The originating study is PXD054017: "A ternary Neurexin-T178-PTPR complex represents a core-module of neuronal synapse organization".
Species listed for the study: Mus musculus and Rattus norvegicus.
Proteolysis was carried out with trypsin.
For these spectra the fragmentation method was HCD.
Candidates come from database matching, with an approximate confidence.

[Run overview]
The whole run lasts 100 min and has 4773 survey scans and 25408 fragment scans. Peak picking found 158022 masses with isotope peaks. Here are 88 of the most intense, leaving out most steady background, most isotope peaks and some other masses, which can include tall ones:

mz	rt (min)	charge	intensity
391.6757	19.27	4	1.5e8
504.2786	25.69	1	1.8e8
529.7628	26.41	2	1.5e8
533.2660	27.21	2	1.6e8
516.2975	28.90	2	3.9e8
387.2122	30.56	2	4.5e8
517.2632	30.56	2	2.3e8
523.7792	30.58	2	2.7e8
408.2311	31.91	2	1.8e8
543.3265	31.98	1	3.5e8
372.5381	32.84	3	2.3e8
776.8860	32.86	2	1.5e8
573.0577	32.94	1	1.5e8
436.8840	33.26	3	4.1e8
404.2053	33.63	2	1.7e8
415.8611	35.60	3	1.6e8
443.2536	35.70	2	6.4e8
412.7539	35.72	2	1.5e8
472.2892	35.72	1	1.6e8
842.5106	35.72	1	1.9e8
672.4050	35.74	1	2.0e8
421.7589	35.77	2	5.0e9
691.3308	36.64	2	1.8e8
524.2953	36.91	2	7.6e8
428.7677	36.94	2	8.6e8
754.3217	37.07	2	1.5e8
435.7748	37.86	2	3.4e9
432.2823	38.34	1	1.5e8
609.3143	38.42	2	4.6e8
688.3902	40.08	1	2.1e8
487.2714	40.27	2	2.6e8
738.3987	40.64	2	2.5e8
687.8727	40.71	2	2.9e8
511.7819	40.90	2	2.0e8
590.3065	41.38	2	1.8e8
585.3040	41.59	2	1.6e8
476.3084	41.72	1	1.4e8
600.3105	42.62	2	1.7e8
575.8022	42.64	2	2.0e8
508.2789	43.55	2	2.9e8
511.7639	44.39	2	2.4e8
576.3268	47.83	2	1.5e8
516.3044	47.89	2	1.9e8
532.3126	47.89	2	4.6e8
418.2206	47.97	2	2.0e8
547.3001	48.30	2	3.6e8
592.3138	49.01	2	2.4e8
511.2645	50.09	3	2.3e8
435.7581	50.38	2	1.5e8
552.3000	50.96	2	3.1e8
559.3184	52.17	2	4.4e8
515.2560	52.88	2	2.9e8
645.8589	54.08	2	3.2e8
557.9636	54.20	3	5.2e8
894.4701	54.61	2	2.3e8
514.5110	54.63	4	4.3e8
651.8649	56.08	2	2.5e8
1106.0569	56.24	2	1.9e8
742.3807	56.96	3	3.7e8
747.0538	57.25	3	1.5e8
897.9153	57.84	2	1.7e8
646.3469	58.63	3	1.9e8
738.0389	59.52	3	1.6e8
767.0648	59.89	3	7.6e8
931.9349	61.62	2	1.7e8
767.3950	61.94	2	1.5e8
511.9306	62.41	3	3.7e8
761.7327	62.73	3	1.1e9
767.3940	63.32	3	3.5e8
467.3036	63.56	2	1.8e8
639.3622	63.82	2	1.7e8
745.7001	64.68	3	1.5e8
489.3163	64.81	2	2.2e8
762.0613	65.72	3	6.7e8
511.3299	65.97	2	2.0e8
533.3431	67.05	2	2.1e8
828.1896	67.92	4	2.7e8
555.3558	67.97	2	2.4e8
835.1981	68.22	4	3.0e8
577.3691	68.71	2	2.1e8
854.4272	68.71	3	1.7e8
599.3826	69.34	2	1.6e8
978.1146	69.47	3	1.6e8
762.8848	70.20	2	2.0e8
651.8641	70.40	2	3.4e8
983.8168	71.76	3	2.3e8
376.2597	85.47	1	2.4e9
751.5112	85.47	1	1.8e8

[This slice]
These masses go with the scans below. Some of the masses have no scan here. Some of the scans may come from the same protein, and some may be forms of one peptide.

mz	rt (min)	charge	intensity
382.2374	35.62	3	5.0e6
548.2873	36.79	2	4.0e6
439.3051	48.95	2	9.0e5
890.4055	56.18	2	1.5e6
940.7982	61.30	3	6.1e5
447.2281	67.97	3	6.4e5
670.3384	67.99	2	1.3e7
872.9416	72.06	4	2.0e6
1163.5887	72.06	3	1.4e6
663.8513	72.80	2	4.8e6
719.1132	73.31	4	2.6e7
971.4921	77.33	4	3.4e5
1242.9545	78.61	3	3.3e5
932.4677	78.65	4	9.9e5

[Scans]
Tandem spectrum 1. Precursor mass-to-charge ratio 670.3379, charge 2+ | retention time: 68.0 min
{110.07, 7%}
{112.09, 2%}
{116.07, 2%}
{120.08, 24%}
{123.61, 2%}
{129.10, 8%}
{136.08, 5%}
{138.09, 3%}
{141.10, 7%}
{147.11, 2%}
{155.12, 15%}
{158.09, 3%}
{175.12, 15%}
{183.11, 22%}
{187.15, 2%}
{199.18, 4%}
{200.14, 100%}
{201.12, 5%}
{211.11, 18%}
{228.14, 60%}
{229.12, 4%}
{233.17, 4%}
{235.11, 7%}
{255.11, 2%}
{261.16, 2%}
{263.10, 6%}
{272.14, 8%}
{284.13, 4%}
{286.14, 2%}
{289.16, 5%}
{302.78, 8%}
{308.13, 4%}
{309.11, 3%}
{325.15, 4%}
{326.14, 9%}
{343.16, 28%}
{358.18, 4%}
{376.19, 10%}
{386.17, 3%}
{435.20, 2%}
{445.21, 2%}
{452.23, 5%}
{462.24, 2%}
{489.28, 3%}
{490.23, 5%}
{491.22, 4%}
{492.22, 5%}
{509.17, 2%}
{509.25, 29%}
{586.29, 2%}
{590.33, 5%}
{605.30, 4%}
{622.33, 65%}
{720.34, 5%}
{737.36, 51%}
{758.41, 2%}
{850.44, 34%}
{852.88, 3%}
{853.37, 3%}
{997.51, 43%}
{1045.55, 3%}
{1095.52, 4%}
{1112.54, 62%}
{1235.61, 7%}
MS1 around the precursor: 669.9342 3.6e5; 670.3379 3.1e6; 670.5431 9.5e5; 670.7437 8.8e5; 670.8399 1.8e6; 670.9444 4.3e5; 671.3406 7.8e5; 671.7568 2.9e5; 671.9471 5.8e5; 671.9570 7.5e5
Marked peaks: 175.12 -> y(1) +R, 289.16 -> y(2) +N, 452.23 -> y(3) +Y, 509.25 -> y(4) +G, 622.33 -> y(5) +L, 737.36 -> y(6) +D, 850.44 -> y(7) +L, 997.51 -> y(8) +F, 1112.54 -> y(9) +D, 228.14 -> b(2) +NL, 343.16 -> b(3) +D, 490.23 -> b(4) +F, 158.09 -> y(1)-NH3, 272.14 -> y(2)-NH3, 435.20 -> y(3)-NH3, 492.22 -> y(4)-NH3, 605.30 -> y(5)-NH3, 720.34 -> y(6)-NH3, 1095.52 -> y(9)-NH3, 211.11 -> b(2)-NH3, 325.15 -> b(3)-H2O, 326.14 -> b(3)-NH3, 586.29 -> b(5)-NH3, 200.14 -> a(2), 462.24 -> a(4), 201.12 -> int(LD-CO), 229.12 -> int(LD), 233.17 -> int(FL-CO), 235.11 -> int(DF-CO), 261.16 -> int(FL), 263.10 -> int(DF), 286.14 -> int(DLG), 376.19 -> int(LDF), 112.09 -> Imm-R-NH3, 120.08 -> Imm-F, 136.08 -> Imm-Y
Best candidate: NLDFLDLGYNR
Est. probability: 99%
Alternative assignments: none in contention

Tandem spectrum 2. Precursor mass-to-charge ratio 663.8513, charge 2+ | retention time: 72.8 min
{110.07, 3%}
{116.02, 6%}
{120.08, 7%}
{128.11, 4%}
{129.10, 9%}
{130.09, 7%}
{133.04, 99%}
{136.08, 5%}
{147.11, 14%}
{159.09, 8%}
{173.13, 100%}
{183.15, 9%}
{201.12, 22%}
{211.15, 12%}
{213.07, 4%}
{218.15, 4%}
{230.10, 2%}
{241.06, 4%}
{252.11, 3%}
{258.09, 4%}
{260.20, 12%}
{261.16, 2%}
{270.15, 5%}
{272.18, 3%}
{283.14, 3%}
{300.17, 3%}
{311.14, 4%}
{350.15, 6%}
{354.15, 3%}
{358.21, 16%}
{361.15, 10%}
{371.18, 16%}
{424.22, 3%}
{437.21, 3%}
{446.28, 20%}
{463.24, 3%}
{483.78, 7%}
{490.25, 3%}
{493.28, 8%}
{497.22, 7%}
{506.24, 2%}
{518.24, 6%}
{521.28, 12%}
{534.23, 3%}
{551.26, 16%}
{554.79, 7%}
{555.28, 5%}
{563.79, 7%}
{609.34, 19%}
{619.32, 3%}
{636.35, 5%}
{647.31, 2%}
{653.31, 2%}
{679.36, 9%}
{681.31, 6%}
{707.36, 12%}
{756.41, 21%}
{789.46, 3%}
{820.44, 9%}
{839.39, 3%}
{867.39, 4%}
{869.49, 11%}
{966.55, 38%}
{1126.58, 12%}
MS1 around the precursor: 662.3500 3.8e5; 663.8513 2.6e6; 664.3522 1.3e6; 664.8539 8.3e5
Marked peaks: 147.11 -> y(1) +K, 260.20 -> y(2) +L, 446.28 -> y(3) +W, 609.34 -> y(4) +Y, 756.41 -> y(5) +F, 869.49 -> y(6) +L, 966.55 -> y(7) +P, 483.78 -> y(7)++, 1126.58 -> y(8) +C(cam), 563.79 -> y(8)++, 201.12 -> b(2) +SI, 361.15 -> b(3) +C(cam), 129.10 -> y(1)-H2O, 130.09 -> y(1)-NH3, 555.28 -> y(8)-NH3++, 173.13 -> a(2), 183.15 -> int(PL-CO), 211.15 -> int(PL), 230.10 -> int(C(cam)P-CO), 258.09 -> int(C(cam)P), 261.16 -> int(LF), 272.18 -> int(WL-CO), 283.14 -> int(FY-CO), 300.17 -> int(WL), 311.14 -> int(FY), 350.15 -> int(YW), 358.21 -> int(PLF), 371.18 -> int(IC(cam)P), 424.22 -> int(LFY), 463.24 -> int(YWL), 497.22 -> int(FYW), 518.24 -> int(C(cam)PLF), 521.28 -> int(PLFY), 707.36 -> int(PLFYW), 820.44 -> int(PLFYWL), 120.08 -> Imm-F, 133.04 -> Imm-C(cam), 136.08 -> Imm-Y, 159.09 -> Imm-W
Best candidate: SIC(cam)PLFYWLK
Est. probability: 99%
Alternative assignments: none in contention

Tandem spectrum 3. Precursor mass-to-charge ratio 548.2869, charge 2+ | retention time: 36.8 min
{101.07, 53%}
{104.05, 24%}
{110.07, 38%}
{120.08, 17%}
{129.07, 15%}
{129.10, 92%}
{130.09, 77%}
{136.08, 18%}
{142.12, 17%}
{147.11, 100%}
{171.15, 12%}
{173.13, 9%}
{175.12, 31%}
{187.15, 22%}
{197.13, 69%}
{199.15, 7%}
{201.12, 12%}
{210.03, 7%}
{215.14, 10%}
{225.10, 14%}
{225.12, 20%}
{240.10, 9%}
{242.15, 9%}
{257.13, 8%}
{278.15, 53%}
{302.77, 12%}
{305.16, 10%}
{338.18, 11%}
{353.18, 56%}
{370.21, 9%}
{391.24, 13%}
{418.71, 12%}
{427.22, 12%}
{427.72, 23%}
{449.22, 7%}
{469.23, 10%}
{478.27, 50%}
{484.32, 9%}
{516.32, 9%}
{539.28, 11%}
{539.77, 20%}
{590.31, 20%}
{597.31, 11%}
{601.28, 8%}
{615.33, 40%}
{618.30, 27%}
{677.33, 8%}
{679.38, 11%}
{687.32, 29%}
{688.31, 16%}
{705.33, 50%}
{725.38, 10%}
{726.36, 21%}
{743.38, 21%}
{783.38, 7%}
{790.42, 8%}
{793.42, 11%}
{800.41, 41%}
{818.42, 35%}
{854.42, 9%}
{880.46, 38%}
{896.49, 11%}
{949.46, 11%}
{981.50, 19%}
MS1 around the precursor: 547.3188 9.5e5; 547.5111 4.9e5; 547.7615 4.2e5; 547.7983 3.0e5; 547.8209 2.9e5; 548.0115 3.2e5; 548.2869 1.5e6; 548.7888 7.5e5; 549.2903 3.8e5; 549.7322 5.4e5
Marked peaks: 147.11 -> y(1) +K, 278.15 -> y(2) +M, 391.24 -> y(3) +L, 478.27 -> y(4) +S, 615.33 -> y(5) +H, 743.38 -> y(6) +Q, 225.12 -> b(2) +(pyro)-QL, 353.18 -> b(3) +Q, 618.30 -> b(5) +QH, 705.33 -> b(6) +S, 818.42 -> b(7) +L, 949.46 -> b(8) +M, 129.10 -> y(1)-H2O, 130.09 -> y(1)-NH3, 725.38 -> y(6)-H2O, 726.36 -> y(6)-NH3, 854.42 -> y(7)-NH3, 427.22 -> y(7)-H2O++, 427.72 -> y(7)-NH3++, 601.28 -> b(5)-NH3, 687.32 -> b(6)-H2O, 688.31 -> b(6)-NH3, 800.41 -> b(7)-H2O, 197.13 -> a(2), 590.31 -> a(5), 790.42 -> a(7), 539.28 -> prec-H2O++, 539.77 -> prec-NH3++, 173.13 -> int(SL-CO), 201.12 -> int(SL), 225.10 -> int(HS), 242.15 -> int(LQ), 257.13 -> int(QQ), 338.18 -> int(HSL), 370.21 -> int(LQQ), 469.23 -> int(HSLM), 101.07 -> Imm-Q, 104.05 -> Imm-M, 110.07 -> Imm-H
Best candidate: (pyro)-QLQQHSLMK
Est. probability: 99%
Alternative assignments: none in contention

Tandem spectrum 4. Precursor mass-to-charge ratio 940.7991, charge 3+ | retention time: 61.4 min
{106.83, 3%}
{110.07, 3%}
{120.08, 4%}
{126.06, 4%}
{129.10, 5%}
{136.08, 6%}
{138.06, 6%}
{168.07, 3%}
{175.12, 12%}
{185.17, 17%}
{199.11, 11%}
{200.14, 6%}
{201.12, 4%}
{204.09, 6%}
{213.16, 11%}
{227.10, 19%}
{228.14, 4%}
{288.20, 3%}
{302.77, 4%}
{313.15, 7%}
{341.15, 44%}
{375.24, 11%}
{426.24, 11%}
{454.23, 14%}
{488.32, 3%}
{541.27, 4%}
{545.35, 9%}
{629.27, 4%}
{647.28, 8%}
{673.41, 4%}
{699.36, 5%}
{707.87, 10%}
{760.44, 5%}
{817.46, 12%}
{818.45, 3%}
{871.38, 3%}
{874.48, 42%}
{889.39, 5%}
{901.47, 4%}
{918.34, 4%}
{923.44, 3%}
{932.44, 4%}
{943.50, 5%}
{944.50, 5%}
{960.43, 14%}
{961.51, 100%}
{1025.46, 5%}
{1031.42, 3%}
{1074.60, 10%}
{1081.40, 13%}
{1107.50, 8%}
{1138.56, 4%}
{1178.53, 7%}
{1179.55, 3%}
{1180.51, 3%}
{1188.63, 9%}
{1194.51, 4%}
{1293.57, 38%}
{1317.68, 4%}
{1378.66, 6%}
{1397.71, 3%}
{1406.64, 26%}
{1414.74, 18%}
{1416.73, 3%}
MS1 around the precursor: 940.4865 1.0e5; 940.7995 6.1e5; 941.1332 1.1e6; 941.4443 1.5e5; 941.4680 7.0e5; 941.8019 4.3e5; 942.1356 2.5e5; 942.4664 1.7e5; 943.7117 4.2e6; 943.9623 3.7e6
Marked peaks: 175.12 -> y(1) +R, 288.20 -> y(2) +L, 375.24 -> y(3) +S, 488.32 -> y(4) +L, 545.35 -> y(5) +G, 673.41 -> y(6) +Q, 760.44 -> y(7) +S, 817.46 -> y(8) +G, 874.48 -> y(9) +G, 961.51 -> y(10) +S, 1074.60 -> y(11) +I, 1188.63 -> y(12) +N, 1317.68 -> y(13) +E, 1414.74 -> y(14) +P, 707.87 -> y(14)++, 213.16 -> b(2) +IV, 889.39 -> b(7), 960.43 -> b(8) +A, 1107.50 -> b(9) +F, 1178.53 -> b(10) +A, 1293.57 -> b(11) +D, 647.28 -> b(11)++, 1406.64 -> b(12) +I, 943.50 -> y(10)-H2O, 944.50 -> y(10)-NH3, 1397.71 -> y(14)-NH3, 699.36 -> y(14)-NH3++, 871.38 -> b(7)-H2O, 185.17 -> a(2), 932.44 -> a(8), 1378.66 -> a(12), 199.11 -> int(PE-CO), 200.14 -> int(NI-CO), 201.12 -> int(IS), 227.10 -> int(PE), 228.14 -> int(NI), 341.15 -> int(PEN), 454.23 -> int(IPEN), 110.07 -> Imm-H, 120.08 -> Imm-F, 136.08 -> Imm-Y
Best candidate: IVYC(cam)ESHAFADIPENISGGSQGLSLR
Est. probability: 99%
Alternative assignments: none in contention

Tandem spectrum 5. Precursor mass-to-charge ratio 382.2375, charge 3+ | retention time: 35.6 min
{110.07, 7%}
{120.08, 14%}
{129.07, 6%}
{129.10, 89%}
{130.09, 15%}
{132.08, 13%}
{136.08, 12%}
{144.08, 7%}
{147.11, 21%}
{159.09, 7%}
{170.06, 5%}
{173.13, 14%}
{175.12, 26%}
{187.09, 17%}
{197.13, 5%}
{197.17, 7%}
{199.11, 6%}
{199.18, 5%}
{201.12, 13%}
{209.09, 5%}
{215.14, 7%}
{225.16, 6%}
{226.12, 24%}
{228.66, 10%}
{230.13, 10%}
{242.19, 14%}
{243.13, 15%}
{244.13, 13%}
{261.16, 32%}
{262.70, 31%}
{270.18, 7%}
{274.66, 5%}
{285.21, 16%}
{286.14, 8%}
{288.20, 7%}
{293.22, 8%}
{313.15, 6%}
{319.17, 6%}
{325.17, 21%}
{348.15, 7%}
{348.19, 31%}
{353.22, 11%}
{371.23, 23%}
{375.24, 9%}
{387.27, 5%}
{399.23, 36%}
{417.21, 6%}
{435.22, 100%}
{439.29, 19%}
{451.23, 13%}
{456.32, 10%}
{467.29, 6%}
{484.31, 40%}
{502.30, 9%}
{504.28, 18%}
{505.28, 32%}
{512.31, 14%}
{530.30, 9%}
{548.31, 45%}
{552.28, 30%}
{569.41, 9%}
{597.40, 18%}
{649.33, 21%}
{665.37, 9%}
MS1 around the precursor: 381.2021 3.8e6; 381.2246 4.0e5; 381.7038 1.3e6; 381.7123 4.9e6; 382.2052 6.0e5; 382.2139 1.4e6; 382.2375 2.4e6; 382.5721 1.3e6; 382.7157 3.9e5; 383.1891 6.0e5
Marked peaks: 147.11 -> y(1) +K, 261.16 -> y(2) +N, 348.19 -> y(3) +S, 435.22 -> y(4) +S, 548.31 -> y(5) +L, 274.66 -> y(5)++, 242.19 -> b(2) +LK, 371.23 -> b(3) +E, 484.31 -> b(4) +L, 597.40 -> b(5) +I, 129.10 -> y(1)-H2O, 130.09 -> y(1)-NH3, 244.13 -> y(2)-NH3, 417.21 -> y(4)-H2O, 530.30 -> y(5)-H2O, 225.16 -> b(2)-NH3, 353.22 -> b(3)-H2O, 456.32 -> a(4), 569.41 -> a(5)
Best candidate: LKELILSSNK
Est. probability: 99%
Alternative assignments: none in contention

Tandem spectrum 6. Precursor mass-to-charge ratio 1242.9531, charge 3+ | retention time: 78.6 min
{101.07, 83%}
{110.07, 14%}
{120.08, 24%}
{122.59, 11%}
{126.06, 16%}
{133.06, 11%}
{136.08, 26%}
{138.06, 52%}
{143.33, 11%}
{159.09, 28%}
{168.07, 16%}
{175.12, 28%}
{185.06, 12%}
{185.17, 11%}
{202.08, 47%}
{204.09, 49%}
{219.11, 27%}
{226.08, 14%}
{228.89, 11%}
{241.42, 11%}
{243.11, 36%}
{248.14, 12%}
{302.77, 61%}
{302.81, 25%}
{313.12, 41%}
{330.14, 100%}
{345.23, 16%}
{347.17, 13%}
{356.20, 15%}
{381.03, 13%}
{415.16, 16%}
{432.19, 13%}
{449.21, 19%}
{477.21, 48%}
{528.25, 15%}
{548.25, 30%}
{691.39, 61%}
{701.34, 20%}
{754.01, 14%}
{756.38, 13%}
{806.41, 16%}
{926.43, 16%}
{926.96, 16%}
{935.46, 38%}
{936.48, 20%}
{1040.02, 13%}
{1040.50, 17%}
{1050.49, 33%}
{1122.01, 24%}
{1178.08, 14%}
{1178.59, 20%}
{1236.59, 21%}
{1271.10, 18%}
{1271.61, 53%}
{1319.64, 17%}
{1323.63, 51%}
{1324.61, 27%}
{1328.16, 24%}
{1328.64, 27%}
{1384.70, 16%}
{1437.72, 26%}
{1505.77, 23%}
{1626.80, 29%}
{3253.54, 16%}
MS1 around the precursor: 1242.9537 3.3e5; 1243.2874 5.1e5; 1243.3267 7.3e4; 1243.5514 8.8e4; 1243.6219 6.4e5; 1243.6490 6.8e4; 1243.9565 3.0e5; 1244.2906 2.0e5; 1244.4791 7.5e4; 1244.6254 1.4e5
Marked peaks: 175.12 -> y(1) +R, 345.23 -> y(3) +GI, 691.39 -> y(6) +AFQ, 806.41 -> y(7) +D, 935.46 -> y(8) +E, 1050.49 -> y(9) +D, 1236.59 -> y(11) +SV, 1323.63 -> y(12) +S, 1178.08 -> y(20)++, 1271.10 -> y(21)++ +W, 202.08 -> b(2) +SN, 330.14 -> b(3) +Q, 477.21 -> b(4) +F, 548.25 -> b(5) +A, 185.06 -> b(2)-NH3, 313.12 -> b(3)-NH3, 701.34 -> b(7)-NH3, 449.21 -> a(4), 243.11 -> int(NQ), 347.17 -> int(QFA), 356.20 -> int(LNQ), 101.07 -> Imm-Q, 110.07 -> Imm-H, 120.08 -> Imm-F, 136.08 -> Imm-Y, 159.09 -> Imm-W, 1271.61 -> y(21)++ isotope
Best candidate: SNQFAGLNQLIWLYLDHNYISSVDEDAFQGIR
Est. probability: 90%
Alternative assignments: none in contention

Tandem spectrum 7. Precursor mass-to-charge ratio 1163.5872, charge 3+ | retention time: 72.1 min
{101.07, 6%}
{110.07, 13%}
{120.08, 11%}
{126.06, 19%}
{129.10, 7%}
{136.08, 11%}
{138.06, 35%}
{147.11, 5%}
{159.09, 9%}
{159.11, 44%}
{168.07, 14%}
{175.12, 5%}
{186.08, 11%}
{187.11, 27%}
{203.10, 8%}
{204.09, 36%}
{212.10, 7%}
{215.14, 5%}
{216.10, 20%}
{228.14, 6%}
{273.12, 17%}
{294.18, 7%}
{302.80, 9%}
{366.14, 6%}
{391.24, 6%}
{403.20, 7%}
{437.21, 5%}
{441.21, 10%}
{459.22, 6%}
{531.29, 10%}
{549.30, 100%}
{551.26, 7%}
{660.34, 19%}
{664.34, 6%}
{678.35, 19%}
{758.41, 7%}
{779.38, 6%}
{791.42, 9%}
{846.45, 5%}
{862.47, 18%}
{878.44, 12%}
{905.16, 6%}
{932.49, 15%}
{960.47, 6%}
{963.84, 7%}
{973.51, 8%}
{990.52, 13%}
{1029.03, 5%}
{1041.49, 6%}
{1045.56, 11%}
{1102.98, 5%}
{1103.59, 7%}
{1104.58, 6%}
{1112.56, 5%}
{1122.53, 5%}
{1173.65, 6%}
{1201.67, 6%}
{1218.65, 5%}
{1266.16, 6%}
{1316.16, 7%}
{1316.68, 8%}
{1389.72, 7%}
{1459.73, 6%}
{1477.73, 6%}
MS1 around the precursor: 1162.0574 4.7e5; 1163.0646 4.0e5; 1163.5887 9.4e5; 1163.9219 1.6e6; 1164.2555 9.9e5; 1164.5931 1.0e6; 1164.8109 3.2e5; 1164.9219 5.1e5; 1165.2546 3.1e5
Marked peaks: 147.11 -> y(1) +K, 294.18 -> y(2) +F, 549.30 -> y(5) +PGT, 678.35 -> y(6) +E, 791.42 -> y(7) +I, 862.47 -> y(8) +A, 990.52 -> y(9) +Q, 1103.59 -> y(10) +I, 1218.65 -> y(11) +D, 1389.72 -> y(13) +GN, 187.11 -> b(2) +SV, 459.22 -> b(5) +SQG, 960.47 -> b(9), 129.10 -> y(1)-H2O, 531.29 -> y(5)-H2O, 660.34 -> y(6)-H2O, 973.51 -> y(9)-NH3, 1459.73 -> y(14)-NH3, 441.21 -> b(5)-H2O, 159.11 -> a(2), 932.49 -> a(9), 215.14 -> int(LT), 216.10 -> int(SQ), 273.12 -> int(SQG), 403.20 -> int(PGTF), 101.07 -> Imm-Q, 110.07 -> Imm-H, 120.08 -> Imm-F, 159.09 -> Imm-W
Best candidate: SVSQGLTWTWSSLHTLDLSGNDIQAIEPGTFK
Est. probability: 90%
Alternative assignments: none in contention

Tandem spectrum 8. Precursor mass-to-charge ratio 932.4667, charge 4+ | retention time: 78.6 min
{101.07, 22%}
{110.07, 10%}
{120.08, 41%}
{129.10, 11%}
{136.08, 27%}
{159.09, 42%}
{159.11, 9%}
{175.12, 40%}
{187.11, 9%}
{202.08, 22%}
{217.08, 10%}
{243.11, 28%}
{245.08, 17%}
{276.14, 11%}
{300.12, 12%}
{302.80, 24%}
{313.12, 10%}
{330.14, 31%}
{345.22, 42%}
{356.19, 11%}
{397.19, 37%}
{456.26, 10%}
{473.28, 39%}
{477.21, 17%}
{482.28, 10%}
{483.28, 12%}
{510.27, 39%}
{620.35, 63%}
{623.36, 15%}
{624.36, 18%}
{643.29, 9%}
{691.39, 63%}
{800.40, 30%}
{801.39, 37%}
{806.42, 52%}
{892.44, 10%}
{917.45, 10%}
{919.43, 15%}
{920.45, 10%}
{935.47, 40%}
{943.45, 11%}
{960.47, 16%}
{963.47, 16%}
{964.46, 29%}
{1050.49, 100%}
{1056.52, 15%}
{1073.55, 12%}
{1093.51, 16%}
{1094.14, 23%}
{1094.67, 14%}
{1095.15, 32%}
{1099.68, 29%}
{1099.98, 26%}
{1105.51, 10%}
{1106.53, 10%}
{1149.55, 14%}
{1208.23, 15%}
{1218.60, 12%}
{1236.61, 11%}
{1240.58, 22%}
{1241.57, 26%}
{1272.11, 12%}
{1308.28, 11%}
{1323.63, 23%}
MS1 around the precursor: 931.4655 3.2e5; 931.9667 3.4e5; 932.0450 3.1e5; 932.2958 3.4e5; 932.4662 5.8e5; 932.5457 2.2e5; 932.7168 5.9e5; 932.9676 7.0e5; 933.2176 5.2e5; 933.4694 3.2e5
Same neutral mass as scan 6, in a different charge state and at about the same time. The peaks in common include scan 6's y(1), y(3), y(6), y(7), y(8), y(9), y(11) and y(12).
Marked peaks: 175.12 -> y(1) +R, 345.22 -> y(3) +GI, 473.28 -> y(4) +Q, 620.35 -> y(5) +F, 691.39 -> y(6) +A, 806.42 -> y(7) +D, 935.47 -> y(8) +E, 1050.49 -> y(9) +D, 1149.55 -> y(10) +V, 1236.61 -> y(11) +S, 1323.63 -> y(12) +S, 800.40 -> y(14)++ +YI, 202.08 -> b(2) +SN, 330.14 -> b(3) +Q, 477.21 -> b(4) +F, 960.47 -> b(9), 1073.55 -> b(10) +L, 456.26 -> y(4)-NH3, 917.45 -> y(8)-H2O, 1218.60 -> y(11)-H2O, 313.12 -> b(3)-NH3, 943.45 -> b(9)-NH3, 1056.52 -> b(10)-NH3, 159.11 -> int(SV-CO), 187.11 -> int(SV), 217.08 -> int(DE-CO), 243.11 -> int(NQ), 245.08 -> int(DE), 276.14 -> int(QF), 356.19 -> int(LNQ), 101.07 -> Imm-Q, 110.07 -> Imm-H, 120.08 -> Imm-F, 136.08 -> Imm-Y, 159.09 -> Imm-W
Best candidate: SNQFAGLNQLIWLYLDHNYISSVDEDAFQGIR
Est. probability: 99%
Alternative assignments: none in contention

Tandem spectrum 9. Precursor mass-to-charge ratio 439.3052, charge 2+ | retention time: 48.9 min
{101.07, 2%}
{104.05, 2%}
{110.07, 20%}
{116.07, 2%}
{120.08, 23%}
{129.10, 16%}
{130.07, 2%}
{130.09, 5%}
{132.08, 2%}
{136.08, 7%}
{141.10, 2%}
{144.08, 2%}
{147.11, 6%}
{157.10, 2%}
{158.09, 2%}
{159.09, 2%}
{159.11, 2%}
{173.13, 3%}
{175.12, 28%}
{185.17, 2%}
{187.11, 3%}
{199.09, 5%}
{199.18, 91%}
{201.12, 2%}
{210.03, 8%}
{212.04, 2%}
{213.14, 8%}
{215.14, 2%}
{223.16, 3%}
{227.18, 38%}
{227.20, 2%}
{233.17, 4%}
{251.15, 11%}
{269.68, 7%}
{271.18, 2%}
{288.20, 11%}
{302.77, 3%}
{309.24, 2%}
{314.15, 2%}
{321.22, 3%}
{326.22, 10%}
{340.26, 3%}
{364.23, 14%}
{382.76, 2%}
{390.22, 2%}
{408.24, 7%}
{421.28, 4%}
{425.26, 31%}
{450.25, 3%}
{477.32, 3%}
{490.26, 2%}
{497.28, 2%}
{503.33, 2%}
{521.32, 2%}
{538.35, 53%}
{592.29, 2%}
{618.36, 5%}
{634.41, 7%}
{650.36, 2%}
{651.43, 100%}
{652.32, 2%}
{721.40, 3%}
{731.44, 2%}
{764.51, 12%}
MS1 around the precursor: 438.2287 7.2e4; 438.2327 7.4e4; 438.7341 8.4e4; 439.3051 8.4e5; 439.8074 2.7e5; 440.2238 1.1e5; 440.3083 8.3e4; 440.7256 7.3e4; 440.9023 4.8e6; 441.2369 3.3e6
Marked peaks: 175.12 -> y(1) +R, 288.20 -> y(2) +L, 425.26 -> y(3) +H, 538.35 -> y(4) +L, 269.68 -> y(4)++, 651.43 -> y(5) +I, 326.22 -> y(5)++, 764.51 -> y(6) +I, 382.76 -> y(6)++, 227.18 -> b(2) +LI, 340.26 -> b(3) +I, 158.09 -> y(1)-NH3, 271.18 -> y(2)-NH3, 408.24 -> y(3)-NH3, 521.32 -> y(4)-NH3, 634.41 -> y(5)-NH3, 199.18 -> a(2), 223.16 -> int(LH-CO), 251.15 -> int(LH), 364.23 -> int(ILH), 477.32 -> int(IILH), 110.07 -> Imm-H
Best candidate: LIILHLR
Est. probability: 99%
Alternative assignments: none in contention

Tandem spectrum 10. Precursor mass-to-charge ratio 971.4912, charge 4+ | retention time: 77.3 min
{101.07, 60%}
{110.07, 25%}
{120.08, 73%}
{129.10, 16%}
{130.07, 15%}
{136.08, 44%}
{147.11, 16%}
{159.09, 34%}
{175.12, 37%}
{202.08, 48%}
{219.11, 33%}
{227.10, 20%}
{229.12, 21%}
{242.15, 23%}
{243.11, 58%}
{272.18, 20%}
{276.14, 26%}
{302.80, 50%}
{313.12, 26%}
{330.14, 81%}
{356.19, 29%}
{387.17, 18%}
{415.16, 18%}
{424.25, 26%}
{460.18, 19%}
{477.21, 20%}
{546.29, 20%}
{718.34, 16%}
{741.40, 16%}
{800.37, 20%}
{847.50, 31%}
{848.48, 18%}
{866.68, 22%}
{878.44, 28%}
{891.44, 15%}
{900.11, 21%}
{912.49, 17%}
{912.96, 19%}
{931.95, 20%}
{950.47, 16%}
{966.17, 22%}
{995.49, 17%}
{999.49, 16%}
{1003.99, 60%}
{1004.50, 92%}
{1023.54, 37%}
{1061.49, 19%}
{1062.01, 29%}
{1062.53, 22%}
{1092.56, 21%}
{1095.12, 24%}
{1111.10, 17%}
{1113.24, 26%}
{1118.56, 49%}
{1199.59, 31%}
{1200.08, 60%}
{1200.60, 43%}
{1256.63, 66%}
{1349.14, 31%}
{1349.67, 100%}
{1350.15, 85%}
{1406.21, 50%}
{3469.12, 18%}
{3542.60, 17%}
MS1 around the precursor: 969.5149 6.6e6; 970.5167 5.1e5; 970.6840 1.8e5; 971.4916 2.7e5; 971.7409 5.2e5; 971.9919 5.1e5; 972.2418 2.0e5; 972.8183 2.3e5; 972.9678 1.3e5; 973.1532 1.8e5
Against scan 8, this peptide measures about 156.10 Da heavier. Recurring here: that scan's b(2), b(3), b(4) and y(1). Moved by the same mass, divided by the ion's charge: that scan's y(6) to 847.50 (y(7) here), y(14)++ to 878.44 (y(15)++ here).
Marked peaks: 175.12 -> y(1) +R, 847.50 -> y(7), 424.25 -> y(7)++, 546.29 -> y(9)++ +ED, 878.44 -> y(15)++, 1003.99 -> y(17)++ +HN, 1061.49 -> y(18)++ +D, 1199.59 -> y(20)++ +YL, 1349.14 -> y(22)++ +WL, 202.08 -> b(2) +SN, 330.14 -> b(3) +Q, 477.21 -> b(4) +F, 718.34 -> b(7) +AGL, 995.49 -> y(17)-NH3++, 313.12 -> b(3)-NH3, 460.18 -> b(4)-NH3, 242.15 -> int(AGL), 276.14 -> int(FAG), 356.19 -> int(LNQ), 101.07 -> Imm-Q, 110.07 -> Imm-H, 120.08 -> Imm-F, 136.08 -> Imm-Y, 159.09 -> Imm-W, 1004.50 -> y(17)++ isotope
Best candidate: SNQFAGLNQLIWLYLDHNYISSVDEDAFQGIRR
Est. probability: 90%
Alternative assignments: none in contention

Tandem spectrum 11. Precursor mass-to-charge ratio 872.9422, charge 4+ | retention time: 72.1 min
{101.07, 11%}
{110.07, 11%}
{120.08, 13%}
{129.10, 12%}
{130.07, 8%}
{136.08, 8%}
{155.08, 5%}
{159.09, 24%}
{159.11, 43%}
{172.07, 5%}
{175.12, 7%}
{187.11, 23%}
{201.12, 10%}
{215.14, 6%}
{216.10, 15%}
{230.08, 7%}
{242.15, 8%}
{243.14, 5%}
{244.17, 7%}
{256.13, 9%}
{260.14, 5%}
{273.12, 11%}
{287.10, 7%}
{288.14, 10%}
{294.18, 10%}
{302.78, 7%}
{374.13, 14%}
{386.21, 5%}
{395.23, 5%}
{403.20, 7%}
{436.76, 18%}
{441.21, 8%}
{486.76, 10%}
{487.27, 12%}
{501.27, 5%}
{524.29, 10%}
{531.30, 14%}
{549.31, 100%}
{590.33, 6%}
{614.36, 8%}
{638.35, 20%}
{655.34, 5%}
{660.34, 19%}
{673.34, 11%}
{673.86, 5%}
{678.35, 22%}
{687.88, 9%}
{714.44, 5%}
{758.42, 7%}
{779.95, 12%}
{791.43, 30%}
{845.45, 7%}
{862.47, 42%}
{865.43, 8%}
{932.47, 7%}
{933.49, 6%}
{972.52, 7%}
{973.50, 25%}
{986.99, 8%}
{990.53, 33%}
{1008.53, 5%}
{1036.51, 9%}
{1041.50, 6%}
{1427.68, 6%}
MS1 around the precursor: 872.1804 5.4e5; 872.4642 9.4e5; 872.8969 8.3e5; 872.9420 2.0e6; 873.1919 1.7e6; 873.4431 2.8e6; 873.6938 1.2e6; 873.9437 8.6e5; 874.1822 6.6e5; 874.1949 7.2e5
Same neutral mass as scan 7, in a different charge state and at about the same time. The peaks in common include scan 7's b(2), y(2), y(5), y(6), y(7), y(8) and y(9).
Marked peaks: 294.18 -> y(2) +FK, 395.23 -> y(3) +T, 549.31 -> y(5) +PG, 678.35 -> y(6) +E, 791.43 -> y(7) +I, 862.47 -> y(8) +A, 990.53 -> y(9) +Q, 187.11 -> b(2) +SV, 129.10 -> y(1)-H2O, 531.30 -> y(5)-H2O, 660.34 -> y(6)-H2O, 845.45 -> y(8)-NH3, 972.52 -> y(9)-H2O, 973.50 -> y(9)-NH3, 486.76 -> y(9)-H2O++, 256.13 -> b(3)-H2O, 441.21 -> b(5)-H2O, 159.11 -> a(2), 155.08 -> int(PG), 172.07 -> int(GN), 201.12 -> int(SL), 215.14 -> int(LT), 216.10 -> int(SQ), 230.08 -> int(ND), 242.15 -> int(IQ), 243.14 -> int(IE), 260.14 -> int(TW-CO), 273.12 -> int(SQG), 287.10 -> int(GND), 288.14 -> int(TW), 374.13 -> int(SGND), 386.21 -> int(SQGL), 403.20 -> int(PGTF), 101.07 -> Imm-Q, 110.07 -> Imm-H, 120.08 -> Imm-F, 159.09 -> Imm-W
Best candidate: SVSQGLTWTWSSLHTLDLSGNDIQAIEPGTFK
Est. probability: 90%
Alternative assignments: none in contention

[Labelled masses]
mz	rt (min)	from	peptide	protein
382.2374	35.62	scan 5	LKELILSSNK	Lrrtm4 (or a close relative)
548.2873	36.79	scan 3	(pyro)-QLQQHSLMK	Lrrtm4
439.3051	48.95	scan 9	LIILHLR	Lrrtm4
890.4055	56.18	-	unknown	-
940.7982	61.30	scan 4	IVYC(cam)ESHAFADIPENISGGSQGLSLR	Lrrtm4
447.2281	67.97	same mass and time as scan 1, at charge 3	NLDFLDLGYNR	Lrrtm4
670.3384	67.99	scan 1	NLDFLDLGYNR	Lrrtm4
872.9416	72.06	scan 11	SVSQGLTWTWSSLHTLDLSGNDIQAIEPGTFK	Lrrtm4
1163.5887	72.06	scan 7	SVSQGLTWTWSSLHTLDLSGNDIQAIEPGTFK	Lrrtm4
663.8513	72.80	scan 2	SIC(cam)PLFYWLK	Lrrtm4
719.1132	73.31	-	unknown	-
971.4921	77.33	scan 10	SNQFAGLNQLIWLYLDHNYISSVDEDAFQGIRR	Lrrtm4
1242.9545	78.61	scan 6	SNQFAGLNQLIWLYLDHNYISSVDEDAFQGIR	Lrrtm4
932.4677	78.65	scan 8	SNQFAGLNQLIWLYLDHNYISSVDEDAFQGIR	Lrrtm4

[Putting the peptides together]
- Scans 1, 2, 3, 4, 5, 6, 7, 8, 9, 10 and 11: 9 peptides of Leucine-rich repeat transmembrane neuronal protein 4 (Lrrtm4, Q80XG9, Mus musculus). These scans cover residues 44-69, 78-120, 159-165, 182-192, 243-274, 318-327 and 456-464 of its 590 residues. 1 of the peptides could also come from a close relative.